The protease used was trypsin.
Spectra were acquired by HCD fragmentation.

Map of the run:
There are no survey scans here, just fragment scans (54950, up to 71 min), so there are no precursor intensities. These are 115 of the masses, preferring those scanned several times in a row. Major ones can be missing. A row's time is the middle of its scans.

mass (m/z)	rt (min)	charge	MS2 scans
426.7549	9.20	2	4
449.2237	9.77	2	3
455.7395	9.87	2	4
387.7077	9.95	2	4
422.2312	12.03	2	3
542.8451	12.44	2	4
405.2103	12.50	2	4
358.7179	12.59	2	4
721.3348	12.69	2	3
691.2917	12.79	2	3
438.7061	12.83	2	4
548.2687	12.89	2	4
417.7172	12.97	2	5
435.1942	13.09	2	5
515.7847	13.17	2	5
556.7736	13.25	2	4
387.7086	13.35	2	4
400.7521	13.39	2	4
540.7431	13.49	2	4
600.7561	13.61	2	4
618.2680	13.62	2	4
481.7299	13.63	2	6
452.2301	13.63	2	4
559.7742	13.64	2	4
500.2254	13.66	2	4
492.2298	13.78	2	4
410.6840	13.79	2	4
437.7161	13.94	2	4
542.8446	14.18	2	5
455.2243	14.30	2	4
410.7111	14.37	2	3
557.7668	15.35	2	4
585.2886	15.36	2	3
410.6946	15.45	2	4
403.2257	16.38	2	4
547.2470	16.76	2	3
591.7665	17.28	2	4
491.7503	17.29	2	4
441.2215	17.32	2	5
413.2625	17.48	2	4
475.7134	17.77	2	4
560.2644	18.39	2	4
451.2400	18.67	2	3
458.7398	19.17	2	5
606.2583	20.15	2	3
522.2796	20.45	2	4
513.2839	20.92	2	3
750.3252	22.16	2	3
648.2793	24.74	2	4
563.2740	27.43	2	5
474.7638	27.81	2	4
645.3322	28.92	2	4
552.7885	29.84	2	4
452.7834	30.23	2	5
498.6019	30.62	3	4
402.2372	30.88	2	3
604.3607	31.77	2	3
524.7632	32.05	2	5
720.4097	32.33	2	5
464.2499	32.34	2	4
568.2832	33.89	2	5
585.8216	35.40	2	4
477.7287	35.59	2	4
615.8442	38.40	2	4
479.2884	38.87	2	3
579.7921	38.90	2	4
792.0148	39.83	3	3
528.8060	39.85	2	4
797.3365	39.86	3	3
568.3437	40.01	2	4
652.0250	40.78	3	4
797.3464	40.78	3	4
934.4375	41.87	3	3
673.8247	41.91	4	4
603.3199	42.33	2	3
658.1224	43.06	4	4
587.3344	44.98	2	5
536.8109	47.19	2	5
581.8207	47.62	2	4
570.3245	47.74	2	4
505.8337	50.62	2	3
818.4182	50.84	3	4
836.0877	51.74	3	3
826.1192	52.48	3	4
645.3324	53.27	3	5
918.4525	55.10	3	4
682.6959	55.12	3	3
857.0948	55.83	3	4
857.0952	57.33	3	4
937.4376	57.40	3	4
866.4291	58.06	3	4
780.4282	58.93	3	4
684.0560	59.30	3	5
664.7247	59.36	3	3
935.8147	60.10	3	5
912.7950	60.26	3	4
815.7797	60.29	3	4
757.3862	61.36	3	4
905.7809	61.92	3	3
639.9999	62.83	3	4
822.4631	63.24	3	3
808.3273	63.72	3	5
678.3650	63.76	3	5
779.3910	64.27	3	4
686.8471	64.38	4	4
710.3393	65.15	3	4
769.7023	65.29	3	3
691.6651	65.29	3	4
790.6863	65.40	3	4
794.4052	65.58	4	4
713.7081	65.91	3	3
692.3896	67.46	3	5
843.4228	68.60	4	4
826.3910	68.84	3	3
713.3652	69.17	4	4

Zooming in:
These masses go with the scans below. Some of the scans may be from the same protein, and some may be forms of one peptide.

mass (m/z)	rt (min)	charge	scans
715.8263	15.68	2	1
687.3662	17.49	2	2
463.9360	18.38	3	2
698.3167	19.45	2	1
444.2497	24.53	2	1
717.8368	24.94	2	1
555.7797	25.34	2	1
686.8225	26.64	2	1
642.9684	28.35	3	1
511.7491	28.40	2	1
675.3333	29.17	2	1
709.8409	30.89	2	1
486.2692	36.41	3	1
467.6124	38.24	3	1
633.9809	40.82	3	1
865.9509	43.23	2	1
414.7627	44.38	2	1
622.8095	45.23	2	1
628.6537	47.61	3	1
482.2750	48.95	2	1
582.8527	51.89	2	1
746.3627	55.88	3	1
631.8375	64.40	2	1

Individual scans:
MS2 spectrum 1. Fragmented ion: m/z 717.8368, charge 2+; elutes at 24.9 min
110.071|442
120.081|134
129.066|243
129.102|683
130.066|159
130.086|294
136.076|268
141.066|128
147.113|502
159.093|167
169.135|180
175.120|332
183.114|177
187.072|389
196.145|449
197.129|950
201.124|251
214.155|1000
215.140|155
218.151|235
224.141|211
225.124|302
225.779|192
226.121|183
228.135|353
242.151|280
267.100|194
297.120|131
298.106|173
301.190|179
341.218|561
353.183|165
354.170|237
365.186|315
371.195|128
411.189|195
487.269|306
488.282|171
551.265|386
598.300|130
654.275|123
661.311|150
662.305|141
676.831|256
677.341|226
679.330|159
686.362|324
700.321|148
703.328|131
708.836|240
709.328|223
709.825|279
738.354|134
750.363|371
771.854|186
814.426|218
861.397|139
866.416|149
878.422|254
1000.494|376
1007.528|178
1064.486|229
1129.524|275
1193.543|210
Ions assigned: y1-18 129.102; y1-17 130.086; y1 147.113; imm(W) 159.093; int EG 187.072; y2-17 201.124; a2 214.155; y2 218.151; b2-18 224.141; b2-17 225.124; b2 242.151; y3-64 301.190; b3-18 353.183; b3-17 354.170; y3 365.186; b3 371.195; b4-17 411.189; y4-64 487.269; y4 551.265; y5-17 662.305; y5 679.330; y6-64 686.362; precursor-18^2+ 708.836; precursor-17^2+ 709.328; precursor-17^2+ 13C 709.825; y6 750.363; y7-64 814.426; y7-17 861.397; y7 878.422; y9-64 1000.494; y9 1064.486; y10-64 1129.524
First choice: QLEGEQAQWM(ox)AK 0.99

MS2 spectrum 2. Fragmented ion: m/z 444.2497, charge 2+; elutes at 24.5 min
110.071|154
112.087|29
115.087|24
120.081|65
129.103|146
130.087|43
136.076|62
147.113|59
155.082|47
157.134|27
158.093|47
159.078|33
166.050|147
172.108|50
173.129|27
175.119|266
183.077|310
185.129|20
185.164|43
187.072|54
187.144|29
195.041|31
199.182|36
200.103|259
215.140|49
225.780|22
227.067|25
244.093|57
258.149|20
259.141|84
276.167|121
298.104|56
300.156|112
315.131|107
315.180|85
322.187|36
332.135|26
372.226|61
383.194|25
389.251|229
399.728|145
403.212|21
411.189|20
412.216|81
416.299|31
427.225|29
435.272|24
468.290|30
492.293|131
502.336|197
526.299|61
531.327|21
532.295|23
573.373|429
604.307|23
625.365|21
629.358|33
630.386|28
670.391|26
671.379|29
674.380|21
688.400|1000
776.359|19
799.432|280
Ions assigned: imm(R-17) 112.087; int AL-28 157.134; y1-17 158.093; int DA-28 159.078; a2 172.108; y1 175.119; b2-17 183.077; int AL 185.129; int DA 187.072; int LT-28 187.144; b2 200.103; int LT 215.140; int QD 244.093; y2-17 259.141; y2 276.167; b3-17 298.104; int DAL 300.156; b3 315.131; y3-17 372.226; y3 389.251; y7-18^2+ 399.728; y4 502.336; y5 573.373; y6-18 670.391; y6-17 671.379; y6 688.400; y7-17 799.432
First choice: AQDALLTR 0.99

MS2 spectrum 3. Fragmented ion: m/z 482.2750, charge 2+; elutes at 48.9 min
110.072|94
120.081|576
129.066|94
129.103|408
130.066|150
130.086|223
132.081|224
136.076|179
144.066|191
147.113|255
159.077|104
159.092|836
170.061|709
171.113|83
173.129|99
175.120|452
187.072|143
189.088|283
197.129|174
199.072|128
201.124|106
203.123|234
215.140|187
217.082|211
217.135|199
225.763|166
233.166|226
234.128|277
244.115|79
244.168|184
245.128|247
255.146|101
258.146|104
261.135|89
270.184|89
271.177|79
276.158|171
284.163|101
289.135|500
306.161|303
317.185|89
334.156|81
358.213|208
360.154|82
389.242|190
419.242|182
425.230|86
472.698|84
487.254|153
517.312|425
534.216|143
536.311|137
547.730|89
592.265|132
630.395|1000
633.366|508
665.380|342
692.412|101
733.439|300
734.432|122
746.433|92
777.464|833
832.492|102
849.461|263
Ions assigned: imm(F) 120.081; imm(W) 159.092; y1 175.120; y2-17 271.177; a2 306.161; b2 334.156; a3 419.242; y4 517.312; y5 630.395; y6 777.464
First choice: WFLTQLR 0.75

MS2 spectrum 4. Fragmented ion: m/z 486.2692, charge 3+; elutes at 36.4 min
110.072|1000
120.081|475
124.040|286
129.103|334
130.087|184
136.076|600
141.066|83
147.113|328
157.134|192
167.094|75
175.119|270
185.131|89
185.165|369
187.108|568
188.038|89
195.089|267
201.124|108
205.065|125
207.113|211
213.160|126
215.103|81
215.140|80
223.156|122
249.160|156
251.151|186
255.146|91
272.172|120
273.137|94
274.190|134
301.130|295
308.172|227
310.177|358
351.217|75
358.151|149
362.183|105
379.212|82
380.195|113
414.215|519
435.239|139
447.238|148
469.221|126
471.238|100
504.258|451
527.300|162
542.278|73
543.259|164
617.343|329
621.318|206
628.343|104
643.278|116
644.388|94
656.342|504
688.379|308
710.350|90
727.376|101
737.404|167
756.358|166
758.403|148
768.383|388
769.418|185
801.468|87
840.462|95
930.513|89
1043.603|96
Ions assigned: imm(H) 110.072; y1-18 129.103; y1-17 130.087; imm(Y) 136.076; y1 147.113; int GH-28 167.094; int GH 195.089; int HL-28 223.156; a2 249.160; int HL 251.151; b4-18^2+ 255.146; int YH-28 273.137; int YH 301.130; int LGH 308.172; y2 310.177; int GHY 358.151; int HLE-18 362.183; int ALGH 379.212; int HLE 380.195; b3 414.215; y3 447.238; int LGHY 471.238; y4 504.258; b4 527.300; int YHLE 543.259; y5 617.343; a5 628.343; b5 656.342; y6 688.379; b6 769.418; y7 801.468; b7 840.462; y8 930.513; y9 1043.603
First choice: LYHLEIALGHYK 0.99

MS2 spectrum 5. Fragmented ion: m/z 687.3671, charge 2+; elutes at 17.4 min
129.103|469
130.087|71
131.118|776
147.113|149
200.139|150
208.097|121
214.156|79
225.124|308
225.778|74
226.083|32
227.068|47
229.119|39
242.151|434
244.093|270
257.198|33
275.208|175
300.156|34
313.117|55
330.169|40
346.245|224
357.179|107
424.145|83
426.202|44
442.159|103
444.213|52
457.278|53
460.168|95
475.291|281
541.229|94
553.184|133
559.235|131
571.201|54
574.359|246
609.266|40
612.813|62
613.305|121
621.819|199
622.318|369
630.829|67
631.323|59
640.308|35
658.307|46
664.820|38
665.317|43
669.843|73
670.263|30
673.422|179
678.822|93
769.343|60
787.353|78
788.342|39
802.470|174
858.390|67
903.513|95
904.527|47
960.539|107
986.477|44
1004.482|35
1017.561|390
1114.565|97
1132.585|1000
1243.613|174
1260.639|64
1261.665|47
Ions assigned: y1-18 129.103; y1-17 130.087; y1 147.113; int AK 200.139; a2 214.156; b2-17 225.124; int EV 229.119; b2 242.151; int QD 244.093; y2-18 257.198; y2 275.208; int VEA 300.156; int TEV 330.169; y3 346.245; b3 357.179; y4-18 457.278; y4 475.291; y5 574.359; y12-18^2+ 621.819; y12-17^2+ 622.318; y12^2+ 630.829; y6 673.422; y7 802.470; y8 903.513; y9 960.539; y10 1017.561; y11-18 1114.565; y11 1132.585; y12-17 1243.613; y12 1260.639
First choice: IQDGGTEVVEAKK 0.99

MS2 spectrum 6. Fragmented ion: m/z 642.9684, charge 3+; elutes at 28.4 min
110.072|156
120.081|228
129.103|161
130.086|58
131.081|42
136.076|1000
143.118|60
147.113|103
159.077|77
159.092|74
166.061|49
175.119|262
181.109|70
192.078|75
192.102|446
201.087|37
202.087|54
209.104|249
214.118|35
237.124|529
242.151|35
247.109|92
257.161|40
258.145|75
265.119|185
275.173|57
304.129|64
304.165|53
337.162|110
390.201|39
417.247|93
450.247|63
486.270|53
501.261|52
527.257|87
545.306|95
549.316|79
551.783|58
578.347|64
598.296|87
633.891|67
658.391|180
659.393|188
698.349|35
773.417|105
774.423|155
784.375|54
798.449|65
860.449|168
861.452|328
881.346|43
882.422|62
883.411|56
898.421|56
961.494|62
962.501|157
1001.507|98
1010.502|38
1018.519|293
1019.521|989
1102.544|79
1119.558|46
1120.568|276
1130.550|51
Ions assigned: imm(H) 110.072; imm(F) 120.081; y1-18 129.103; y1-17 130.086; y1 147.113; imm(W) 159.092; a2 181.109; b2 209.104; y2-18 257.161; y2-17 258.145; y2 275.173; b3 337.162; y3 390.201; b4 450.247; y4 527.257; b5 549.316; y5 598.296; y6 784.375; b8 882.422; y7 898.421
First choice: AHQLVM(ox)EGFNWAHDQK 0.99
Probably mixed in: YTGTSDLQLER, charge 2, m/z 641.82; its peaks: y1 175.119; b2 265.119; y2 304.165; y3 417.247; y4 545.306; y5 658.391; y6 773.417; y7 860.449; y8 961.494; y9 1018.519

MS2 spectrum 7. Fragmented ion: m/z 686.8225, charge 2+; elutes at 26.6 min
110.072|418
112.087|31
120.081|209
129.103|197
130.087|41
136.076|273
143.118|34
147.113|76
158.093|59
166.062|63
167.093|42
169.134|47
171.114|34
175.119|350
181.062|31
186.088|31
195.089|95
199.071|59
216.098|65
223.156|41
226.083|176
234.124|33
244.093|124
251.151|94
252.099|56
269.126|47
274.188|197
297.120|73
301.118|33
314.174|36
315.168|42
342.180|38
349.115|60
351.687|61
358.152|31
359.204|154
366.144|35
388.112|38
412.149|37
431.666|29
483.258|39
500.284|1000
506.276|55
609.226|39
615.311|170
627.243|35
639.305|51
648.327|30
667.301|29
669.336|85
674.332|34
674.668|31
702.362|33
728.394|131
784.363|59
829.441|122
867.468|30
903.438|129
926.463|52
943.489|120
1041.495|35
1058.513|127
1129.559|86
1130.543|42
Ions assigned: imm(R-17) 112.087; y1-17 158.093; y1 175.119; int NA 186.088; a2 216.098; b2-18 226.083; b2 244.093; y2 274.188; b3-18 297.120; b4-18 412.149; y4-17 483.258; y4 500.284; y5 615.311; b6-18 627.243; y6 728.394; y7 829.441; y8-17 926.463; y8 943.489; y9-17 1041.495; y9 1058.513; y10 1129.559
First choice: ENADNTLDPEVR 0.99

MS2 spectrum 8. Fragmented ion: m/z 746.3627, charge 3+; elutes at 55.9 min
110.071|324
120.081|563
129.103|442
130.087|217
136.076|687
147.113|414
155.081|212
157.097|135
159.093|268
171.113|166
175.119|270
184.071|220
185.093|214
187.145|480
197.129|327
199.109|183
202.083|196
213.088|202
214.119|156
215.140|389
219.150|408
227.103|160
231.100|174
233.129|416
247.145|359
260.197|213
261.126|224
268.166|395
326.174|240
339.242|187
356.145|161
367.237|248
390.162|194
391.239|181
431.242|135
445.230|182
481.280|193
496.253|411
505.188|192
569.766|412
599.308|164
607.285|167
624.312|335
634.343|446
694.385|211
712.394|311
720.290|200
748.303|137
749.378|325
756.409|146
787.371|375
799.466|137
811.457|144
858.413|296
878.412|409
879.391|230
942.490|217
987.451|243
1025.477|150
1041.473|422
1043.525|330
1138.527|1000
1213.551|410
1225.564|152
Ions assigned: y1-18 129.103; y1-17 130.087; imm(Y) 136.076; y1 147.113; int PG 155.081; int SP-28 157.097; imm(W) 159.093; int GL 171.113; int NS-18 184.071; int SP 185.093; a2 187.145; b2-18 197.129; int TP 199.109; int NS 202.083; int TE-18 213.088; int VN 214.119; b2 215.140; int TE 231.100; int PY-28 233.129; y2 260.197; int PY 261.126; int PGL 268.166; b3-18 326.174; int PGLV 367.237; y3 391.239; b4 445.230; int PGLVN 481.280; y9^2+ 569.766; b6 599.308; y5 634.343; b7-18 694.385; b7 712.394; y6 749.378; b8 811.457; y7 878.412; y8 1041.473; y9 1138.527; y10 1225.564
First choice: LTETPGLVNSSPYEDGWMIK 0.99

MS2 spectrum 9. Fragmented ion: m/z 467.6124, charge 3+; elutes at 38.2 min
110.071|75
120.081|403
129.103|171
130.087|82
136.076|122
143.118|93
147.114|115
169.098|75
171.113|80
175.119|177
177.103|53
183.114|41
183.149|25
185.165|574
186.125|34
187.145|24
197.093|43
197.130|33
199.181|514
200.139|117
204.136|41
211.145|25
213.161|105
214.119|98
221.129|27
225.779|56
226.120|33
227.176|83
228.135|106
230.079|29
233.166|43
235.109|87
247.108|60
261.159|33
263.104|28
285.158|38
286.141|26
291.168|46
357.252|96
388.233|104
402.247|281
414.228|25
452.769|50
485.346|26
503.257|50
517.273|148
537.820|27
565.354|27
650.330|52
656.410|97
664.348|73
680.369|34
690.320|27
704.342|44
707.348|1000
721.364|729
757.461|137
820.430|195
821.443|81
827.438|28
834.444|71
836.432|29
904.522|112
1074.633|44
Ions assigned: imm(F) 120.081; y1-18 129.103; y1-17 130.087; y1 147.114; a2 186.125; b2-17 197.093; b2 214.119; y3 357.252; y8^2+ 452.769; y4 485.346; y10^2+ 537.820; y6 656.410; y7 757.461; y8 904.522; y10 1074.633
First choice: VNLGLFTGNKPLK 0.99

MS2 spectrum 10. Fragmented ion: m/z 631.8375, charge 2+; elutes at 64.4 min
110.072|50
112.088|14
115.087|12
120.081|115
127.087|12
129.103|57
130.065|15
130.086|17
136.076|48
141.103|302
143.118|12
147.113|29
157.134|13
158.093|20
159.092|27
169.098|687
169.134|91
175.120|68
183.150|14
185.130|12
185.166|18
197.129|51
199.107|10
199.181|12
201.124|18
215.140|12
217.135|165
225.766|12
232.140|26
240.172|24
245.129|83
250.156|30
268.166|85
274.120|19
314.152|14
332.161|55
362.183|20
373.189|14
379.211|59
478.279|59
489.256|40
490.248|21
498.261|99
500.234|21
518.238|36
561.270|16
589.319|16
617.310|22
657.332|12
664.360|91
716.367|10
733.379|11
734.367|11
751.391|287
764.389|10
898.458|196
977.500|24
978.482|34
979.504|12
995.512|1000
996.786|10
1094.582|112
Ions assigned: imm(R-17) 112.088; imm(F) 120.081; a2 141.103; y1-17 158.093; imm(W) 159.092; b2 169.098; int PV-28 169.134; y1 175.120; int PV 197.129; int PF-28 217.135; y2 232.140; a3 240.172; int PF 245.129; b3-18 250.156; b3 268.166; int SW 274.120; int PFS-18 314.152; int PFS 332.161; y3-17 362.183; int SWV 373.189; y3 379.211; y4 478.279; y8-18^2+ 489.256; int WVFG 490.248; y8^2+ 498.261; int PFSW 518.238; int PFSWV 617.310; y5 664.360; y6-18 733.379; y6-17 734.367; y6 751.391; y7 898.458; y8-18 977.500; y8-17 978.482; y8 995.512; y9 1094.582
First choice: APVPFSWVFGR 0.99

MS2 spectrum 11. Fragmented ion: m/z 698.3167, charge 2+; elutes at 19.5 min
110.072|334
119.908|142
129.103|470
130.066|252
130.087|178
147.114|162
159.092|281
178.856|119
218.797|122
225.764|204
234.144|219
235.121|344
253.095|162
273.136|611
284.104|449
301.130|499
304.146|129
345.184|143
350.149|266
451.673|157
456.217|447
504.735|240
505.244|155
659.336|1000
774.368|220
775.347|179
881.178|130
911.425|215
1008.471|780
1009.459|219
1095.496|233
Ions assigned: imm(H) 110.072; y1-18 129.103; y1-17 130.087; y1 147.114; imm(W) 159.092; y2 234.144; int PH 235.121; int HD 253.095; a2 273.136; b2-17 284.104; b2 301.130; y3-17 345.184; int PHD 350.149; y8^2+ 456.217; y9^2+ 504.735; y6 659.336; y7 774.368; y8 911.425; y9 1008.471; y10 1095.496
First choice: NWSPHDPAEQSK 0.99

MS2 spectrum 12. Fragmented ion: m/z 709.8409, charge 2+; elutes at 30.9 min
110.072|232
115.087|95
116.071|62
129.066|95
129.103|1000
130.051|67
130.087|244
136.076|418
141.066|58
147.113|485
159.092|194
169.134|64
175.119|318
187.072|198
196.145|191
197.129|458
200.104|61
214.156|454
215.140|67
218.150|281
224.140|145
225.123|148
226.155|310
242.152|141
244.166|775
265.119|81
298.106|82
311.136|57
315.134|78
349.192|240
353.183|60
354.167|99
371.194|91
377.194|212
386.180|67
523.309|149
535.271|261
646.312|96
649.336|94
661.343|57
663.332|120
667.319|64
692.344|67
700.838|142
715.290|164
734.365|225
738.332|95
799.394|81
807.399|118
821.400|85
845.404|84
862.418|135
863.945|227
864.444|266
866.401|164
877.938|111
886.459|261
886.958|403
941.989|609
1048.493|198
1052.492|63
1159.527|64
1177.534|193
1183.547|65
Relative to scan 1, this peptide measures about 15.99 Da lighter. Shared peaks include that scan's b2, b3, y1 and y2. Moved by the same mass: that scan's y3 to 349.192, y4 to 535.271, y5 to 663.332, y6 to 734.365, y9 to 1048.493.
Ions assigned: y1-18 129.103; y1-17 130.087; y1 147.113; imm(W) 159.092; a2 214.156; y2 218.150; b2-18 224.140; b2-17 225.123; b2 242.152; y3 349.192; b3-18 353.183; b3-17 354.167; b3 371.194; y4 535.271; y5 663.332; precursor-18^2+ 700.838; y6 734.365; y7-17 845.404; b8-18 866.401; y9 1048.493; b9-18 1052.492; y10-18 1159.527; y10 1177.534
First choice: QLEGEQAQWMAK 0.99

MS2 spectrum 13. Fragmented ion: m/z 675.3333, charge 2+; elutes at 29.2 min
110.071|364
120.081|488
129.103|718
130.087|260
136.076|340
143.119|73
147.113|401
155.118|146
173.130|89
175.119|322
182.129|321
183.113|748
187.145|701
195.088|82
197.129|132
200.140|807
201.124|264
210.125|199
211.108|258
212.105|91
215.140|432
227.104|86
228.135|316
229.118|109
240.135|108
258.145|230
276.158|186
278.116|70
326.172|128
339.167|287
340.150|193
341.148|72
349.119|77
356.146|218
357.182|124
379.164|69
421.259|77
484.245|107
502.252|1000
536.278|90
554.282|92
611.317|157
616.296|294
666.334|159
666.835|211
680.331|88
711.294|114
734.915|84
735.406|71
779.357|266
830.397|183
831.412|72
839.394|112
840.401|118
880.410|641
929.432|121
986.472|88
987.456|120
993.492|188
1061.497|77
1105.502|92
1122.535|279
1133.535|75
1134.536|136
Ions assigned: y1-18 129.103; y1-17 130.087; imm(Y) 136.076; y1 147.113; int IT-28 187.145; int IT-18 197.129; a2 200.140; int VE-28 201.124; b2-18 210.125; b2-17 211.108; int NP 212.105; int IT 215.140; int PE 227.104; b2 228.135; int VE 229.118; y2-18 258.145; y2 276.158; int YN 278.116; b3-18 339.167; b3-17 340.150; int NPE 341.148; int PEE 356.146; b3 357.182; int TYN 379.164; y4-18 484.245; y4 502.252; b5-17 554.282; y5 616.296; precursor-18^2+ 666.334; precursor-18^2+ 13C 666.835; y6 779.357; y7 880.410; y8 993.492; y9-17 1105.502; y9 1122.535
First choice: QVEITYNPEEK 0.99

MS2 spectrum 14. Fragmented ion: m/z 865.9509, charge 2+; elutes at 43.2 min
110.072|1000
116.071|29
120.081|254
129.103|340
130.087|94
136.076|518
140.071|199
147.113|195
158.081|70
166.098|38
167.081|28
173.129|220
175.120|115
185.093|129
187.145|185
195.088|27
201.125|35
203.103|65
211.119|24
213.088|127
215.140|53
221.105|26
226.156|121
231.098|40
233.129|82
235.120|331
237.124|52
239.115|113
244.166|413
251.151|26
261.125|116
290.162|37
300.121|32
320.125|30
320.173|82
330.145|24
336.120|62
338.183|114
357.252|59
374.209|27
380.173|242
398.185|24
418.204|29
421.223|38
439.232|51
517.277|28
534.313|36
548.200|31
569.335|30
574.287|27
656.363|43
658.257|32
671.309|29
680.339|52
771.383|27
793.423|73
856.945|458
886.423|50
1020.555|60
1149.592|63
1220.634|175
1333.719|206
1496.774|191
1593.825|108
Ions assigned: imm(H) 110.072; imm(Y) 136.076; y1 175.120; int PY-28 233.129; b2 235.120; int PY 261.125; y3-17 330.145; int PYI 374.209; b3-18 380.173; b3 398.185; y4 418.204; y5 517.277; int PYIAE 574.287; y6 680.339; y7 793.423; precursor-18^2+ 856.945; y9 1020.555; y10 1149.592; y11 1220.634; y12 1333.719; y13 1496.774; y14 1593.825
First choice: HPYIAENIIYVAGDR 0.99

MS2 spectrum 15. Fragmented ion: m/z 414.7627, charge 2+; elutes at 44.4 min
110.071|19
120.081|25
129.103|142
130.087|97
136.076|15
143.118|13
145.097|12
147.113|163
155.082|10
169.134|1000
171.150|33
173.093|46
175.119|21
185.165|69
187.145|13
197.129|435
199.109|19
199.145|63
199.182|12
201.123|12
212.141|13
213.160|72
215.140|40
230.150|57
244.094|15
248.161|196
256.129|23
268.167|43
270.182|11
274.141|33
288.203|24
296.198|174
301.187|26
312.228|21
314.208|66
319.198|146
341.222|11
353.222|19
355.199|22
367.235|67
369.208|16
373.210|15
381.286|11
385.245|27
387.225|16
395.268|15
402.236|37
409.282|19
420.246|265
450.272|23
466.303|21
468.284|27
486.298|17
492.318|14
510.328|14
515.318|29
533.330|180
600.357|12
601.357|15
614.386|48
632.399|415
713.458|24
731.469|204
Ions assigned: y1-18 129.103; y1-17 130.087; int TA-28 145.097; y1 147.113; int TA-18 155.082; a2 169.134; int VV-28 171.150; int TA 173.093; int VI-28 185.165; int IT-28 187.145; b2 197.129; int VV 199.145; int VI 213.160; int IT 215.140; y2-18 230.150; y2 248.161; int TAT-18 256.129; int TAT 274.141; b3 296.198; y3-18 301.187; int VVI 312.228; int VIT 314.208; y3 319.198; a4 381.286; int VITA 385.245; int ITAT 387.225; y4-18 402.236; b4 409.282; y4 420.246; b5-18 492.318; b5 510.328; y5-18 515.318; y5 533.330; y6-18 614.386; y6 632.399; y7-18 713.458; y7 731.469
First choice: PVVITATK 0.99

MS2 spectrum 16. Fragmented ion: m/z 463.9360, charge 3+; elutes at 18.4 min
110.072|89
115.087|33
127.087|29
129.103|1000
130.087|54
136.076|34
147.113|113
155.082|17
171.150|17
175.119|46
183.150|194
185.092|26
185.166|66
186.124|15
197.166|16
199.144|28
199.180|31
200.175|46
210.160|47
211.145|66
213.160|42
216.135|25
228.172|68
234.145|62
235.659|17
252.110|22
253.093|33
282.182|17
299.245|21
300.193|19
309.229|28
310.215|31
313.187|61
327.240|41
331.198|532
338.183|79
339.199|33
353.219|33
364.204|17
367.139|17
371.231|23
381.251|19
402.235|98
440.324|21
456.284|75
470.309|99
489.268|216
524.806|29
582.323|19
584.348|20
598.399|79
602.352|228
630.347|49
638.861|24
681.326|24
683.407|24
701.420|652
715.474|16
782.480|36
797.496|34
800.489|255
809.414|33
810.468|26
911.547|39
Ions assigned: imm(H) 110.072; y1 175.119; a2 199.180; y4^2+ 235.659; y8^2+ 456.284; y4 470.309; y9^2+ 524.806; y10^2+ 582.323; y5 598.399; y11-17^2+ 630.347; y11^2+ 638.861; y7 797.496; y8 911.547
First choice: ILDHNAQKPVVR 0.90
Probably mixed in: KVVISAPSK, charge 2, m/z 464.79; its peaks: y1 147.113; b2 228.172; y2 234.145; b3 327.240; y3 331.198; y4 402.235; b4 440.324; y5 489.268; y6 602.352; y7 701.420; b8 782.480; y8 800.489

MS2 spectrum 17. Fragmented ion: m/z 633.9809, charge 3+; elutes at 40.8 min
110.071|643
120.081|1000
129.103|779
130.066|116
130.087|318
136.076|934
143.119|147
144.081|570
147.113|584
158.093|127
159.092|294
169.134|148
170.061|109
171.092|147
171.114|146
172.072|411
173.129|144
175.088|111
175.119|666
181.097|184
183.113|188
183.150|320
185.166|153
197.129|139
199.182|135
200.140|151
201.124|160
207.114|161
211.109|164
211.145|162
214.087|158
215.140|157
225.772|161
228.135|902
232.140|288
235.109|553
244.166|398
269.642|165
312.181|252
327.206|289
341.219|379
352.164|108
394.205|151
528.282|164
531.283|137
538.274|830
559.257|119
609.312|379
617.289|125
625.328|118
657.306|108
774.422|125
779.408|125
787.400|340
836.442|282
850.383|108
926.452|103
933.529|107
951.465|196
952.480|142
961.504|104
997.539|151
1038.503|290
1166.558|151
Ions assigned: imm(H) 110.071; imm(F) 120.081; y1-17 158.093; y1 175.119; a2 200.140; b2-17 211.109; b2 228.135; y4^2+ 269.642; y2 312.181; b3 327.206; y4 538.274; y5 609.312; y12^2+ 657.306; y7 779.408; y8 836.442; y9 951.465; y10 1038.503; y11 1166.558
First choice: LNVLFM(ox)QSDGGLAPEHR 0.99

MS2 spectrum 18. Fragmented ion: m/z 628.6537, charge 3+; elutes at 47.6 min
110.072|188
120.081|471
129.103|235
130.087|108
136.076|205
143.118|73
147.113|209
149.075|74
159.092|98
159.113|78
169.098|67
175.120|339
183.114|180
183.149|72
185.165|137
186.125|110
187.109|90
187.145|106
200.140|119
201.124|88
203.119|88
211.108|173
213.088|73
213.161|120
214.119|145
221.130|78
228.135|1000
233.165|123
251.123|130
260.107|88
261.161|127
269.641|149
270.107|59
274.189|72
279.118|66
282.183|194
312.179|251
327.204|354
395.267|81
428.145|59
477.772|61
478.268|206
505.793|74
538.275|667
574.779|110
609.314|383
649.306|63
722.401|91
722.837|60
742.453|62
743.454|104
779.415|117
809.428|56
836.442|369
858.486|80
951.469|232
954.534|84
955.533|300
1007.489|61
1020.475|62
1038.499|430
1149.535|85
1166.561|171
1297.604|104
Relative to scan 17, the neutral mass is about 15.98 Da lighter. Recurring here: scan 17's y4, y4^2+, y5, y7, y8, y9, y10 and y11. Moved by the same mass, divided by the ion's charge: scan 17's y12^2+ to 649.306.
Ions assigned: imm(H) 110.072; imm(F) 120.081; int AP 169.098; y1 175.120; int VL-28 185.165; int NV-28 186.125; a2 200.140; b2-17 211.108; int VL 213.161; int NV 214.119; b2 228.135; int LF-28 233.165; int FM-28 251.123; int MQ 260.107; int LF 261.161; y4^2+ 269.641; int FM 279.118; int LAP 282.183; y2 312.179; b3 327.204; y4 538.275; y11-18^2+ 574.779; y5 609.314; y12^2+ 649.306; y6 722.401; y13^2+ 722.837; y7 779.415; y8 836.442; y9 951.469; y10 1038.499; y11-17 1149.535; y11 1166.561; y12 1297.604
First choice: LNVLFMQSDGGLAPEHR 0.99

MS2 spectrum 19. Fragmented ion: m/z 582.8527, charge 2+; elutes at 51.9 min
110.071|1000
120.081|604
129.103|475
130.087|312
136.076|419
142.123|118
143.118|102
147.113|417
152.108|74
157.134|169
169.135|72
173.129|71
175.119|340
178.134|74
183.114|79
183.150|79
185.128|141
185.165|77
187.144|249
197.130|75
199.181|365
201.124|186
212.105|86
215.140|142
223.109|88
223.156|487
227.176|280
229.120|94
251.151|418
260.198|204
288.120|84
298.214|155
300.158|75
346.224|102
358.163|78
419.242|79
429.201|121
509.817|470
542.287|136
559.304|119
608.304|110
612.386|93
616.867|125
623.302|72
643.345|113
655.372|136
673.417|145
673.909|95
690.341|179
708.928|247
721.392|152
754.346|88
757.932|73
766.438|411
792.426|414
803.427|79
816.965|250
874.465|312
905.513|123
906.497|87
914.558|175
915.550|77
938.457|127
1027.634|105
Ions assigned: imm(H) 110.071; y1-18 129.103; y1-17 130.087; y1 147.113; a2 223.156; b2 251.151; y2 260.198; b3-18 346.224; int IDE 358.163; int DELA 429.201; b5 608.304; b6 721.392; b7 792.426; b8 905.513; y8 914.558; y9 1027.634
First choice: HLIDELALIK 0.99
Probably mixed in: LLALMGM(ox)PFR, charge 2, m/z 582.82; its peaks: y1 175.119; b2 227.176; b3 298.214; y3 419.242; y5 623.302; y8 938.457

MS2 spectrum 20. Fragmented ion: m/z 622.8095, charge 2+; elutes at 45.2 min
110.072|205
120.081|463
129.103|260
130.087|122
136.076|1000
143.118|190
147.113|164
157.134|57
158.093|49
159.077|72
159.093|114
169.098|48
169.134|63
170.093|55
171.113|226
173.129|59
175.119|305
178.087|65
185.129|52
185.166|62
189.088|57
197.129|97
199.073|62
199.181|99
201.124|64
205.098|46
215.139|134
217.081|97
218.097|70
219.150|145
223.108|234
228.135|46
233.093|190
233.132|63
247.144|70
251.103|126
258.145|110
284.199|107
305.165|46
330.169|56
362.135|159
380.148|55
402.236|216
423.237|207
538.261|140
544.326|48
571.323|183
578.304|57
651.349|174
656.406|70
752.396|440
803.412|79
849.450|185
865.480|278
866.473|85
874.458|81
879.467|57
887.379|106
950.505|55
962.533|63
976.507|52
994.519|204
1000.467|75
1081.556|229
Ions assigned: imm(F) 120.081; imm(Y) 136.076; y1-17 158.093; y1 175.119; int SE-28 189.088; int LT-18 197.129; int SE-18 199.073; int LT 215.139; int SE 217.081; a2 223.108; b2-18 233.093; b2 251.103; y2-17 305.165; int SEL 330.169; b3-18 362.135; b3 380.148; y3 423.237; y4 538.261; y5 651.349; y6 752.396; y7 865.480; y8-18 976.507; y8 994.519; y9 1081.556
First choice: YSELTLDTFR 0.99

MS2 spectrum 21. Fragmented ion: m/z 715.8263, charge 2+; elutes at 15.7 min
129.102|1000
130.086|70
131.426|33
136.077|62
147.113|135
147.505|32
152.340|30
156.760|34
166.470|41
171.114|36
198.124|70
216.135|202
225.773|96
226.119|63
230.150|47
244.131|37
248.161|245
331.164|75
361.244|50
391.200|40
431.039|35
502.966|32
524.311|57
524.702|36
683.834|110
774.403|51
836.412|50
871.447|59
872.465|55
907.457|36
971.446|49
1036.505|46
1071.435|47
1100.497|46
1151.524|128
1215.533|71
Ions assigned: y1-18 129.102; y1-17 130.086; imm(Y) 136.077; y1 147.113; b2-18 198.124; b2 216.135; y2-18 230.150; y2 248.161; b3 331.164; y3 361.244; y4 524.311; precursor-64^2+ 683.834; y8-64 907.457; y8 971.446; y9-64 1036.505; y9 1100.497; y10-64 1151.524; y10 1215.533
First choice: SKDEAM(ox)NDYITK 0.99

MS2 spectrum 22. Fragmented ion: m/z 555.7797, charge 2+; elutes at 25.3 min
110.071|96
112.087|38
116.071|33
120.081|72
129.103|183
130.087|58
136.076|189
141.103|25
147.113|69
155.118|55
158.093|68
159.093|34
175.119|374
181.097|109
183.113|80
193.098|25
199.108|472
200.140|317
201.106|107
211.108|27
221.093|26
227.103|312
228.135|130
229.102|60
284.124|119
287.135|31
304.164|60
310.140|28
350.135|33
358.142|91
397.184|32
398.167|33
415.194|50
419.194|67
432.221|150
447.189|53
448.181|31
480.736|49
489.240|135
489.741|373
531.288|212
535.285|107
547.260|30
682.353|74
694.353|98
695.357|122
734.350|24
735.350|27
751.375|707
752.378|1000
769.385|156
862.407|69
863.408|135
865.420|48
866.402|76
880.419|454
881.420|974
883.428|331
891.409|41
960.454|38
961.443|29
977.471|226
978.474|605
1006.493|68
Ions assigned: imm(R-17) 112.087; imm(F) 120.081; y1-17 158.093; y1 175.119; a2 200.140; b2-17 211.108; b2 228.135; y5 535.285; y6 682.353; y7-18 751.375; y7 769.385; y8-18 865.420; y8-17 866.402; y8 883.428
First choice: NLNSFSSVSR 0.99

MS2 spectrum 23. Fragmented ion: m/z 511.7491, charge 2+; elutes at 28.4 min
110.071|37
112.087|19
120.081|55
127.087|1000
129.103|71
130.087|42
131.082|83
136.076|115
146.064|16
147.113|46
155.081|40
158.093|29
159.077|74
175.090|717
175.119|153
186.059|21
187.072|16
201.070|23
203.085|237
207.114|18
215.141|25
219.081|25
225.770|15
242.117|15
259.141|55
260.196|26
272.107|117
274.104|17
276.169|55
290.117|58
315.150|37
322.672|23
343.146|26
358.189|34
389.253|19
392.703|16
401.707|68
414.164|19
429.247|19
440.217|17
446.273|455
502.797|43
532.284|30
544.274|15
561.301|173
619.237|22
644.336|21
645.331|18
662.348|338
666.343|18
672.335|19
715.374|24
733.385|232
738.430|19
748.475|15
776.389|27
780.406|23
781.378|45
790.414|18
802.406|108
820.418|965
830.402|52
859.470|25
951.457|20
Ions assigned: imm(R-17) 112.087; int SA-28 131.082; y1-17 158.093; int SA 159.077; a2 175.090; y1 175.119; int MS-18 201.070; b2 203.085; int LT 215.141; int MS 219.081; y2-17 259.141; b3-18 272.107; int TDG 274.104; y2 276.169; b3 290.117; y6-18^2+ 322.672; b4-18 343.146; y7-18^2+ 358.189; y3 389.253; y8-18^2+ 401.707; y4-17 429.247; y4 446.273; y5-17 544.274; y5 561.301; y6-18 644.336; y6 662.348; y7-18 715.374; y7 733.385; y8-18 802.406; y8 820.418; y9 951.457
First choice: AMSATDGLTR 0.99

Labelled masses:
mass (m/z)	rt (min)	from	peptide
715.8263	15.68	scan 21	SKDEAM(ox)NDYITK
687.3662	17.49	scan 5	IQDGGTEVVEAKK
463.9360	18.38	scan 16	ILDHNAQKPVVR
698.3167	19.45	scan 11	NWSPHDPAEQSK
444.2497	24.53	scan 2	AQDALLTR
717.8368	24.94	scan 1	QLEGEQAQWM(ox)AK
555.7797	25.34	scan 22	NLNSFSSVSR
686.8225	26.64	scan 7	ENADNTLDPEVR
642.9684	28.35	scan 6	AHQLVM(ox)EGFNWAHDQK
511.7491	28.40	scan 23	AMSATDGLTR
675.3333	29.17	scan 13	QVEITYNPEEK
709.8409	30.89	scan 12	QLEGEQAQWMAK
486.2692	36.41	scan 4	LYHLEIALGHYK
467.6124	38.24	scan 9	VNLGLFTGNKPLK
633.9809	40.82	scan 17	LNVLFM(ox)QSDGGLAPEHR
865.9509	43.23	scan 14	HPYIAENIIYVAGDR
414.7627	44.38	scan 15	PVVITATK
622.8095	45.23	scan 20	YSELTLDTFR
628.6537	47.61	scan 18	LNVLFMQSDGGLAPEHR
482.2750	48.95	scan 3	WFLTQLR (uncertain)
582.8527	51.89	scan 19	HLIDELALIK
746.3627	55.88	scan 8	LTETPGLVNSSPYEDGWMIK
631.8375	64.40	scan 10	APVPFSWVFGR